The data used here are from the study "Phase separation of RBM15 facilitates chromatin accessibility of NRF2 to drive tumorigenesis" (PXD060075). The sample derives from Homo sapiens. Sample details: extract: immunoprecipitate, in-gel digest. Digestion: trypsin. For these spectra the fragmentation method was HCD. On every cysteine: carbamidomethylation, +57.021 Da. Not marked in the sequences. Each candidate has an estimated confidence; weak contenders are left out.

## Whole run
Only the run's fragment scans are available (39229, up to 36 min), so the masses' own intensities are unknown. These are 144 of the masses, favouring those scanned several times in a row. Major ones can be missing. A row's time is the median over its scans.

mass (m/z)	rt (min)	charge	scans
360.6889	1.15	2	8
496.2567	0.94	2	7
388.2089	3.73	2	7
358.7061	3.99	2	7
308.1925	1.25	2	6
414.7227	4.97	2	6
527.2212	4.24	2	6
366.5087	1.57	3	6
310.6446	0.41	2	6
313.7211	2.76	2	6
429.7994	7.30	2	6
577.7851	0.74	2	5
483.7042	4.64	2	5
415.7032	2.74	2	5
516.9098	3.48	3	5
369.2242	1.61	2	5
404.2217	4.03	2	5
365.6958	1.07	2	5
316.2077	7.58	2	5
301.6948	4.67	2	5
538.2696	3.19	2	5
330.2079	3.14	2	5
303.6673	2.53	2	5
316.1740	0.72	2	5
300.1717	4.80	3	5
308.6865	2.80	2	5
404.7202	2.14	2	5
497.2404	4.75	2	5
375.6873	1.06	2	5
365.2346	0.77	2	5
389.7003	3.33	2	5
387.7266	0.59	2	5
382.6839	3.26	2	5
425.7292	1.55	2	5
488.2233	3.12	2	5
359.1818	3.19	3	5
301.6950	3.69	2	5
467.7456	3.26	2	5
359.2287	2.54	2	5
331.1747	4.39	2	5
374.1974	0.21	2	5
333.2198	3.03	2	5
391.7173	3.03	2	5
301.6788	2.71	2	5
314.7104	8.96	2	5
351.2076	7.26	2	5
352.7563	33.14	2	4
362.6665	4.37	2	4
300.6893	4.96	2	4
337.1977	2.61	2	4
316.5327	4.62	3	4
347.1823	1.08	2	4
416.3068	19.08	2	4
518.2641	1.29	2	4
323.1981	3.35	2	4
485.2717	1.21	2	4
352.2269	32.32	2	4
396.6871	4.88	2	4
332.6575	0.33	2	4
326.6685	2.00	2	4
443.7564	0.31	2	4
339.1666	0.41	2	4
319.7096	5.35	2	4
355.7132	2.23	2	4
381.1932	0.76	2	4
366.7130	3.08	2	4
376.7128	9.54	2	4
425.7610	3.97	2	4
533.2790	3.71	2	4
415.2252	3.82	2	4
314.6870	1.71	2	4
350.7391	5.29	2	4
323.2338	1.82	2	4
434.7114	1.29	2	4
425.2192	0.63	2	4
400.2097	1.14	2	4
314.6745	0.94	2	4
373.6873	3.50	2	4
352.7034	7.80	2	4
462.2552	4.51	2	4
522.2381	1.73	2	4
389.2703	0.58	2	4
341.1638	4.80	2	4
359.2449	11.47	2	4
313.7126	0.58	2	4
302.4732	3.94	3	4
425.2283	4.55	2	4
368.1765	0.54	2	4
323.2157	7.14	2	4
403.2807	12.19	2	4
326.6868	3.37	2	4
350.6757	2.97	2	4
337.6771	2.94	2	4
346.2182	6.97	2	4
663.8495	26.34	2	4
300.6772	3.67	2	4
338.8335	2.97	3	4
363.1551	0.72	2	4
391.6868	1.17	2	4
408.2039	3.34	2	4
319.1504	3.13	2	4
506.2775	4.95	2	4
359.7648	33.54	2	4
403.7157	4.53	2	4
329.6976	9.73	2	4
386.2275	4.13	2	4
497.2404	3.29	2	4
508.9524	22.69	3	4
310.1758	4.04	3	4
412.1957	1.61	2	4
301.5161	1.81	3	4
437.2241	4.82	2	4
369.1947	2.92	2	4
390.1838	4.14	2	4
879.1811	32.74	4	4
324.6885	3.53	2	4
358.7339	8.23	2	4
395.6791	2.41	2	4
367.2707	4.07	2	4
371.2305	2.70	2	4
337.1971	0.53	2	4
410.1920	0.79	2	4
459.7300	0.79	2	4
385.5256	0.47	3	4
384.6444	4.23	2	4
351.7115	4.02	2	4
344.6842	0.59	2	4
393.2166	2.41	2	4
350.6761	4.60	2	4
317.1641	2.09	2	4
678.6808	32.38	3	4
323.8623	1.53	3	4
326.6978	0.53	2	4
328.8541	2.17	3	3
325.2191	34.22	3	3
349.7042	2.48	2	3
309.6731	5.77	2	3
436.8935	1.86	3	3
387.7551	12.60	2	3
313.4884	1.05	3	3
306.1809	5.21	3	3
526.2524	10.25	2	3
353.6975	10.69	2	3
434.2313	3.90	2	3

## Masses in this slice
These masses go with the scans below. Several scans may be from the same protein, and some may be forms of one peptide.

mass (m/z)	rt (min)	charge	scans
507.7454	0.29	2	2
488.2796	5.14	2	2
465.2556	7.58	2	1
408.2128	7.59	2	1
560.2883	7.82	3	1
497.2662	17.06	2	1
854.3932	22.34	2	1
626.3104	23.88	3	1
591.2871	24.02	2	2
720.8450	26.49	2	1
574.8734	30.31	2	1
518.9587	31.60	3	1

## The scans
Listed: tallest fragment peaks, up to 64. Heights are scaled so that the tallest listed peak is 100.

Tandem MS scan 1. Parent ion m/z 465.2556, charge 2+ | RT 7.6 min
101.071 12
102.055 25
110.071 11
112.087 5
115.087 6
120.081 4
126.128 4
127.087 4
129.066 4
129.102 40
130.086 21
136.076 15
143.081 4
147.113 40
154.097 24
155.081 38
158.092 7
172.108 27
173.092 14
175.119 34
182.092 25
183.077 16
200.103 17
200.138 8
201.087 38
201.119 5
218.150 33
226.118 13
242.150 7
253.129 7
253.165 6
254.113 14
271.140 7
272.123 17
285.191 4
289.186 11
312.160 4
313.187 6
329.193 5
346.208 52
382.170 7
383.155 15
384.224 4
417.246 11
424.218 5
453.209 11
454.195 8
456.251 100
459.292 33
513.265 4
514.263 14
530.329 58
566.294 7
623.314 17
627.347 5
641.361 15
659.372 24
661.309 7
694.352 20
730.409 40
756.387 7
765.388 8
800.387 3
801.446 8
Best candidate: QAAEALGAAK
Certainty: 0.99
Source protein: Alkaline phosphatase, germ cell type (ALPG, P10696)
Ions assigned:
* 101.071 = a1+
* 102.055 = immonium E
* 115.087 = internal-AA-CO
* 129.066 = internal-GA
* 129.102 = y1-H2O+
* 130.086 = y1-NH3+
* 143.081 = internal-AA
* 147.113 = y1+
* 172.108 = a2+
* 173.092 = internal-AE-CO
* 182.092 = b2-H2O+
* 183.077 = b2-NH3+
* 200.103 = b2+
* 200.138 = y2-H2O+
* 201.087 = internal-AE
* 218.150 = y2+
* 242.150 = internal-ALG
* 253.129 = b3-H2O+
* 254.113 = b3-NH3+
* 271.140 = b3+
* 272.123 = internal-AAE
* 289.186 = y3+
* 313.187 = internal-ALGA
* 346.208 = y4+
* 382.170 = b4-H2O+
* 383.155 = b4-NH3+
* 453.209 = b5-H2O+
* 454.195 = b5-NH3+
* 456.251 = p-H2O++
* 459.292 = y5+
* 530.329 = y6+
* 566.294 = b6-H2O+
* 623.314 = b7-H2O+
* 641.361 = y7-H2O+
* 659.372 = y7+
* 694.352 = b8-H2O+
* 730.409 = y8+
* 765.388 = b9-H2O+
* 801.446 = y9+

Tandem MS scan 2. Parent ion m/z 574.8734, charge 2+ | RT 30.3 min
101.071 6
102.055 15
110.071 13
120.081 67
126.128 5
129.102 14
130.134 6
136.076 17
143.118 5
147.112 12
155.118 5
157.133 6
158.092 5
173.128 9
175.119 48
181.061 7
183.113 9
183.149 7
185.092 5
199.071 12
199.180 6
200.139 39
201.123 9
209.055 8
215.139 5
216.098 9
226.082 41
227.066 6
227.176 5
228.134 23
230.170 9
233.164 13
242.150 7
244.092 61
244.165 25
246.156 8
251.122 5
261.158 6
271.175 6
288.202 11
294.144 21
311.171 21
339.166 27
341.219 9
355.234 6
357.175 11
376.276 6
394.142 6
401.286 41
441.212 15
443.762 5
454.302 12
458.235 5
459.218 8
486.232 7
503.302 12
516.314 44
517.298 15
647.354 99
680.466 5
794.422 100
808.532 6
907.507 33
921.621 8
Best candidate: NLLQLLPIPK
Certainty: 0.90
Source protein: Ligand-dependent nuclear receptor-interacting factor 1 (LRIF1, Q5T3J3)
Ions assigned:
* 101.071 = immonium Q
* 129.102 = y1-H2O+
* 147.112 = y1+
* 200.139 = a2+
* 228.134 = b2+
* 244.165 = y2+
* 341.219 = b3+
* 454.302 = y4+
* 680.466 = y6+
* 808.532 = y7+
* 921.621 = y8+

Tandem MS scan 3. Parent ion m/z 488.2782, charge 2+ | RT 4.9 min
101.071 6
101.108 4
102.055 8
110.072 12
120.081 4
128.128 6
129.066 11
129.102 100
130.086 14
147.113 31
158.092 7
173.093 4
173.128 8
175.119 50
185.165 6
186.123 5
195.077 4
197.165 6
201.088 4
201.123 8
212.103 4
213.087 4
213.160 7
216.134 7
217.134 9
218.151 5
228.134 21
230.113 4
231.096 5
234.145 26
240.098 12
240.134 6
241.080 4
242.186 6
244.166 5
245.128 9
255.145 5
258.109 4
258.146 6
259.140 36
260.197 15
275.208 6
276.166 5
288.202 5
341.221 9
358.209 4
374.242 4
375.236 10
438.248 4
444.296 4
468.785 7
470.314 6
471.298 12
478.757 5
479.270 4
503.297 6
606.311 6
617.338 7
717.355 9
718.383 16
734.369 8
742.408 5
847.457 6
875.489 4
Best candidate: KIQSLGDSK
Certainty: 0.99
Source protein: Alanine--tRNA ligase, cytoplasmic (AARS1, P49588)
Ions assigned:
* 101.071 = immonium Q
* 101.108 = a1+
* 129.102 = y1-H2O+
* 130.086 = y1-NH3+
* 147.113 = y1+
* 216.134 = y2-H2O+
* 234.145 = y2+
* 242.186 = b2+
* 479.270 = p-H2O++
* 606.311 = y6+
* 734.369 = y7+
* 742.408 = b7+
* 847.457 = y8+

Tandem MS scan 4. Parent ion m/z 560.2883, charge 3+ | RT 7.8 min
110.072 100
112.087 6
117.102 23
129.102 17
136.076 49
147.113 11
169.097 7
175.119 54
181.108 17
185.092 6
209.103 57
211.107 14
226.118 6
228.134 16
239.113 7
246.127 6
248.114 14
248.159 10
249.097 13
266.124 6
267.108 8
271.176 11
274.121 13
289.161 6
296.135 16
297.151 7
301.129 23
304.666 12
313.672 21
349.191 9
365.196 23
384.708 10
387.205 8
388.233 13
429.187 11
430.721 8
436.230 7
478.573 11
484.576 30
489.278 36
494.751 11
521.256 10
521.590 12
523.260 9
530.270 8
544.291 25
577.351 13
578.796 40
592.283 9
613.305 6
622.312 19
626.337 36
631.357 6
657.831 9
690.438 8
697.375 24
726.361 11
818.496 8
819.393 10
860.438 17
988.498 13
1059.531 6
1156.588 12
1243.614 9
Best candidate: VQHASPAGAYAHTVNR
Certainty: 0.90
Source protein: Alkaline phosphatase, germ cell type (ALPG, P10696)
Ions assigned:
* 110.072 = immonium H
* 112.087 = immonium R-NH3
* 136.076 = immonium Y
* 169.097 = internal-PA
* 175.119 = y1+
* 181.108 = internal-HA-CO
* 185.092 = internal-SP
* 209.103 = internal-HA
* 211.107 = b2-NH3+
* 226.118 = internal-PAG
* 228.134 = b2+
* 239.113 = internal-HT
* 266.124 = internal-QH
* 289.161 = y2+
* 296.135 = internal-HAS
* 304.666 = y5-H2O++
* 313.672 = y5++
* 349.191 = y6++
* 365.196 = b3+
* 388.233 = y3+
* 430.721 = y7++
* 436.230 = b4+
* 484.576 = y14+++
* 489.278 = y4+
* 494.751 = y9++
* 523.260 = b5+
* 530.270 = y10++
* 578.796 = y11++
* 613.305 = y12-H2O++
* 622.312 = y12++
* 626.337 = y5+
* 657.831 = y13++
* 697.375 = y6+
* 726.361 = y14++
* 860.438 = y7+
* 988.498 = y9+
* 1059.531 = y10+
* 1156.588 = y11+
* 1243.614 = y12+

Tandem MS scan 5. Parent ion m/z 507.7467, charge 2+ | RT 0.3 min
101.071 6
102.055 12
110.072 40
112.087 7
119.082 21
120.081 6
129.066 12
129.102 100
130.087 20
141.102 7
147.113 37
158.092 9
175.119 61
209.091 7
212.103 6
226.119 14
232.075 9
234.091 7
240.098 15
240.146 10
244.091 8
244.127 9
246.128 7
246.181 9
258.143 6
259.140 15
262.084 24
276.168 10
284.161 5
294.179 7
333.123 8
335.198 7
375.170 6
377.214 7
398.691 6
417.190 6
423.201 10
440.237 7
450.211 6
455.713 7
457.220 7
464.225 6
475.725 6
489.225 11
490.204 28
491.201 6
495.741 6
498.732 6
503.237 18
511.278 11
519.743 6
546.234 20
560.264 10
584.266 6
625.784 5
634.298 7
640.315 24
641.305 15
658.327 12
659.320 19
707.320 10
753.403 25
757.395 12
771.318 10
Best candidate: TCIEAHQR
Certainty: 0.90
Source protein: E3 ubiquitin-protein ligase TRIM33 (TRIM33, Q9UPN9)
Ions assigned:
* 101.071 = immonium Q
* 102.055 = immonium E
* 110.072 = immonium H
* 112.087 = immonium R-NH3
* 158.092 = y1-NH3+
* 175.119 = y1+
* 234.091 = a2+
* 262.084 = b2+
* 375.170 = b3+
* 440.237 = y3+
* 457.220 = y7++
* 498.732 = p-H2O++
* 511.278 = y4+
* 640.315 = y5+
* 753.403 = y6+

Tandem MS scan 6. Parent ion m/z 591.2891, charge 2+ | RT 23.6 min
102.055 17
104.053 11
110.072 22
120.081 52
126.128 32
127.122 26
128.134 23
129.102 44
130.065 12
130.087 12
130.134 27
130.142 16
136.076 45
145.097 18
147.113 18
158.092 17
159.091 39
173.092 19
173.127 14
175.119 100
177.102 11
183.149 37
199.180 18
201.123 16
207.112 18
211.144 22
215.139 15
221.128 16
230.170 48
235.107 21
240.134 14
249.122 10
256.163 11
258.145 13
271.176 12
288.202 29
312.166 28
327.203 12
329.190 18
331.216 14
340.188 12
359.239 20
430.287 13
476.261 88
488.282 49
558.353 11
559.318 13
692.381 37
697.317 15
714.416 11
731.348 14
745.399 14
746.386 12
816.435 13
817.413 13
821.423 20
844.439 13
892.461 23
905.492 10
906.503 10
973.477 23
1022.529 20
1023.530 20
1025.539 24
Best candidate: YAMAWGVVER
Certainty: 0.90
Source protein: Serine beta-lactamase-like protein LACTB, mitochondrial (LACTB, P83111)
Ions assigned:
* 102.055 = immonium E
* 104.053 = immonium M
* 136.076 = immonium Y
* 158.092 = y1-NH3+
* 159.091 = immonium W
* 175.119 = y1+
* 207.112 = a2+
* 235.107 = b2+
* 256.163 = internal-GVV
* 559.318 = y5+
* 745.399 = y6+
* 816.435 = y7+

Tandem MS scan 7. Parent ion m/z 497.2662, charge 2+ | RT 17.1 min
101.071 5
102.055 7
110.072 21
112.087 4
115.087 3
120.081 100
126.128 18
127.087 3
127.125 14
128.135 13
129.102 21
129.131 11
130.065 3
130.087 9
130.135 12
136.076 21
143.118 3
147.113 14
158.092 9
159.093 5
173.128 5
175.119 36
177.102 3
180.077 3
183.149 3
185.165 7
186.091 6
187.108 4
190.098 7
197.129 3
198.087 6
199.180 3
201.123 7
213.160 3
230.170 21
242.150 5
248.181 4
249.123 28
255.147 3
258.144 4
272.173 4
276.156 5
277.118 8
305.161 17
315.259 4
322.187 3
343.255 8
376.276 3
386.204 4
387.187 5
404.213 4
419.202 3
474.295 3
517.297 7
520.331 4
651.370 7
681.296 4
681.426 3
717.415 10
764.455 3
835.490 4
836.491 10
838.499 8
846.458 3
Best candidate: FESILQEK
Certainty: 0.99
Source protein: E3 ISG15--protein ligase HERC5 (HERC5, Q9UII4)
Ions assigned:
* 101.071 = immonium Q
* 102.055 = immonium E
* 120.081 = immonium F
* 129.102 = y1-H2O+
* 130.087 = y1-NH3+
* 147.113 = y1+
* 249.123 = a2+
* 258.144 = y2-H2O+
* 276.156 = y2+
* 277.118 = b2+
* 386.204 = y3-H2O+
* 387.187 = y3-NH3+
* 404.213 = y3+
* 517.297 = y4+
* 717.415 = y6+
* 846.458 = y7+

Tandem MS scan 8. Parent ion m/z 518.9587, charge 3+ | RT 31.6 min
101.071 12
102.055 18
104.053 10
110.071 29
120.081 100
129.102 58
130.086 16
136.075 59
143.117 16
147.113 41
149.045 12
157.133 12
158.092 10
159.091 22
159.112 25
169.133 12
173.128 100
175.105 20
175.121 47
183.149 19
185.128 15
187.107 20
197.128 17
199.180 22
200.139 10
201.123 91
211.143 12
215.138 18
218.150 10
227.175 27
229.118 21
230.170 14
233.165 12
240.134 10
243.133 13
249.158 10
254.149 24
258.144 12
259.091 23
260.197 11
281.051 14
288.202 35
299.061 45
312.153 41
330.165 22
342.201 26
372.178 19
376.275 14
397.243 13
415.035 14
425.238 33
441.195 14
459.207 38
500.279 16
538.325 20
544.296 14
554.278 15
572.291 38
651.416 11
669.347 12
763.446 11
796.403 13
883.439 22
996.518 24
Best candidate: SLEELPVDIILASVG
Certainty: 0.99
Source protein: Coatomer subunit gamma-1 (COPG1, Q9Y678)
Ions assigned:
* 102.055 = immonium E
* 173.128 = a2+
* 175.105 = y2+
* 201.123 = b2+
* 240.134 = internal-ASV-H2O
* 258.144 = internal-ASV
* 312.153 = b3-H2O+
* 330.165 = b3+
* 342.201 = internal-DII
* 372.178 = internal-LEE
* 425.238 = internal-LPVD
* 441.195 = b4-H2O+
* 459.207 = b4+
* 538.325 = internal-PVDII
* 544.296 = a5+
* 554.278 = b5-H2O+
* 572.291 = b5+
* 669.347 = b6+
* 883.439 = b8+
* 996.518 = b9+

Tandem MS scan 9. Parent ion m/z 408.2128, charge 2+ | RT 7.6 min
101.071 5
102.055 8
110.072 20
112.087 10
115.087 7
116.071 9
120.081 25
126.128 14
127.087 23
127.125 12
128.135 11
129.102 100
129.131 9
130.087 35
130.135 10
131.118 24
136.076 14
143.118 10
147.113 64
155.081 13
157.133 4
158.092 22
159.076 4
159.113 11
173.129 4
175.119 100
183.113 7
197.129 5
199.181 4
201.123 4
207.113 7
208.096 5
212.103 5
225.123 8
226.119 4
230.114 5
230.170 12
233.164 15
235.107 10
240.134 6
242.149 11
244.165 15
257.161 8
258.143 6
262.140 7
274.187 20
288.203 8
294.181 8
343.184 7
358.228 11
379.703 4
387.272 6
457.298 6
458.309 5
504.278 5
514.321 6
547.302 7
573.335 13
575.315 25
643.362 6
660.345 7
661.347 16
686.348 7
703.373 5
Best candidate: GPNCVIR
Certainty: 0.99
Source protein: Structural maintenance of chromosomes flexible hinge domain-containing protein 1 (SMCHD1, A6NHR9)
Ions assigned:
* 112.087 = immonium R-NH3
* 127.087 = a2+
* 155.081 = b2+
* 158.092 = y1-NH3+
* 175.119 = y1+
* 288.203 = y2+
* 379.703 = y6++
* 387.272 = y3+
* 547.302 = y4+
* 661.347 = y5+

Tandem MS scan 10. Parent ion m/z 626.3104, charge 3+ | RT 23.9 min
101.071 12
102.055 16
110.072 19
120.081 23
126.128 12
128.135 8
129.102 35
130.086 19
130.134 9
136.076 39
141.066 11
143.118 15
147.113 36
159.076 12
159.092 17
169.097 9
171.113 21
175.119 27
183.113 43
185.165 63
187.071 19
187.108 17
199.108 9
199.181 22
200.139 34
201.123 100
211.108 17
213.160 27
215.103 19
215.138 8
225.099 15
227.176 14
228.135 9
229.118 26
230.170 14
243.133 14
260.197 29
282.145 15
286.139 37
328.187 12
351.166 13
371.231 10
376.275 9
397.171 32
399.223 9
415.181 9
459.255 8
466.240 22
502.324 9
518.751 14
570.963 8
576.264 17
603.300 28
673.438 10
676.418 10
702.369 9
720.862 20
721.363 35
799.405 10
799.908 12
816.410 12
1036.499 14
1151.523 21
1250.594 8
Best candidate: EVADVLVDGYNVHYGAR
Certainty: 0.99
Source protein: Mitochondrial disaggregase (CLPB, Q9H078)
Ions assigned:
* 102.055 = a1+
* 110.072 = immonium H
* 136.076 = immonium Y
* 175.119 = y1+
* 201.123 = a2+
* 211.108 = b2-H2O+
* 229.118 = b2+
* 282.145 = b3-H2O+
* 286.139 = internal-VAD
* 328.187 = internal-DVL
* 397.171 = b4-H2O+
* 399.223 = internal-ADVL
* 415.181 = b4+
* 466.240 = y4+
* 518.751 = y9++
* 576.264 = y10++
* 603.300 = y5+
* 702.369 = y6+
* 816.410 = y7+
* 1036.499 = y9+
* 1151.523 = y10+
* 1250.594 = y11+

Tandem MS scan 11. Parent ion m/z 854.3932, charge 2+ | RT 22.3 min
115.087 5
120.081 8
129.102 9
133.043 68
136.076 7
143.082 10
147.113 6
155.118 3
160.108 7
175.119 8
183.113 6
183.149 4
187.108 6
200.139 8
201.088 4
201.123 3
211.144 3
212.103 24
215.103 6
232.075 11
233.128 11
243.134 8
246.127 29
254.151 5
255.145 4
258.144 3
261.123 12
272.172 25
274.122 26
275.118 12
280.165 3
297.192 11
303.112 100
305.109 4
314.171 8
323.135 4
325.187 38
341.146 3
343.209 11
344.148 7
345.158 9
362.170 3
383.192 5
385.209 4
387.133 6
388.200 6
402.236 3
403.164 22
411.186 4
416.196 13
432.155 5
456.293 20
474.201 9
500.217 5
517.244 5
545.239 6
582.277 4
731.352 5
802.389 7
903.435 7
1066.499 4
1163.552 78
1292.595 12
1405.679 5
Best candidate: AACLEPYTACDLAPR
Certainty: 0.99
Source protein: Alkaline phosphatase, germ cell type (ALPG, P10696)
Ions assigned:
* 115.087 = a2+
* 133.043 = immonium C(cam)
* 136.076 = immonium Y
* 143.082 = b2+
* 175.119 = y1+
* 232.075 = internal-AC
* 233.128 = internal-PY-CO
* 243.134 = internal-LE
* 246.127 = internal-CL-CO
* 255.145 = y2-NH3+
* 261.123 = internal-PY
* 272.172 = y2+
* 274.122 = internal-CL
* 275.118 = a3+
* 303.112 = b3+
* 343.209 = y3+
* 345.158 = internal-ACL
* 362.170 = internal-PYT
* 388.200 = a4+
* 403.164 = internal-CLE
* 416.196 = b4+
* 456.293 = y4+
* 474.201 = internal-ACLE
* 500.217 = internal-CLEP
* 517.244 = a5+
* 545.239 = b5+
* 582.277 = y10++
* 731.352 = y6+
* 802.389 = y7+
* 903.435 = y8+
* 1066.499 = y9+
* 1163.552 = y10+
* 1292.595 = y11+
* 1405.679 = y12+

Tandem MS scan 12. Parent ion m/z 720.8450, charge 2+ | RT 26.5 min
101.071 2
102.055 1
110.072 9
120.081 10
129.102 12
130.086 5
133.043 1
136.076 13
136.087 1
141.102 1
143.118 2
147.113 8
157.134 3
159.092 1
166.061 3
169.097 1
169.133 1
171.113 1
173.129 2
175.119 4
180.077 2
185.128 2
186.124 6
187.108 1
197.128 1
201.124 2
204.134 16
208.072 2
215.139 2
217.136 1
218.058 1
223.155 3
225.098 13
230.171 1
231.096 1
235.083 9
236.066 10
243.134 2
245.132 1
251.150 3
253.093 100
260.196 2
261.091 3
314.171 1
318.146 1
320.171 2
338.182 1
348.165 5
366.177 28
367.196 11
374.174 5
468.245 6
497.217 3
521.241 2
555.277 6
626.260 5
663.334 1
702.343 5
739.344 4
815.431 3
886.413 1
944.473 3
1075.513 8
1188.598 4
Best candidate: DHIMEIFSTYGK
Certainty: 0.99
Source protein: RNA-binding protein with serine-rich domain 1 (RNPS1, Q15287)
Ions assigned:
* 102.055 = immonium E
* 110.072 = immonium H
* 120.081 = immonium F
* 129.102 = y1-H2O+
* 130.086 = y1-NH3+
* 136.076 = immonium Y
* 147.113 = y1+
* 186.124 = y2-H2O+
* 187.108 = y2-NH3+
* 204.134 = y2+
* 215.139 = internal-EI-CO
* 217.136 = internal-IM-CO
* 223.155 = internal-HI-CO
* 225.098 = a2+
* 235.083 = b2-H2O+
* 243.134 = internal-EI
* 245.132 = internal-IM
* 251.150 = internal-HI
* 253.093 = b2+
* 261.091 = internal-ME
* 338.182 = a3+
* 348.165 = b3-H2O+
* 366.177 = b3+
* 367.196 = y3+
* 374.174 = internal-IME
* 468.245 = y4+
* 497.217 = b4+
* 521.241 = internal-MEIF
* 555.277 = y5+
* 626.260 = b5+
* 663.334 = y11++
* 702.343 = y6+
* 739.344 = b6+
* 815.431 = y7+
* 886.413 = b7+
* 944.473 = y8+
* 1075.513 = y9+
* 1188.598 = y10+

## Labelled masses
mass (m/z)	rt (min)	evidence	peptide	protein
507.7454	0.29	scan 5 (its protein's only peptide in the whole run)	TCIEAHQR	TRIM33 (rests on one peptide)
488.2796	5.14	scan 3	KIQSLGDSK	AARS1
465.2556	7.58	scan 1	QAAEALGAAK	ALPG
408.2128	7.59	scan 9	GPNCVIR	SMCHD1
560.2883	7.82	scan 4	VQHASPAGAYAHTVNR	ALPG
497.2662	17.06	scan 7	FESILQEK	HERC5
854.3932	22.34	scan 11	AACLEPYTACDLAPR	ALPG
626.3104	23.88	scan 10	EVADVLVDGYNVHYGAR	CLPB
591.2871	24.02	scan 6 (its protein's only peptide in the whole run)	YAMAWGVVER	LACTB (rests on one peptide)
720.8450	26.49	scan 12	DHIMEIFSTYGK	RNPS1
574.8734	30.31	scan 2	NLLQLLPIPK	LRIF1
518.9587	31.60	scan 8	SLEELPVDIILASVG	COPG1

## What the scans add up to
- Scans 1, 4 and 11: 3 peptides of Alkaline phosphatase, germ cell type (ALPG, P10696). These scans cover residues 34-43, 170-185 and 484-498 of its 532 residues.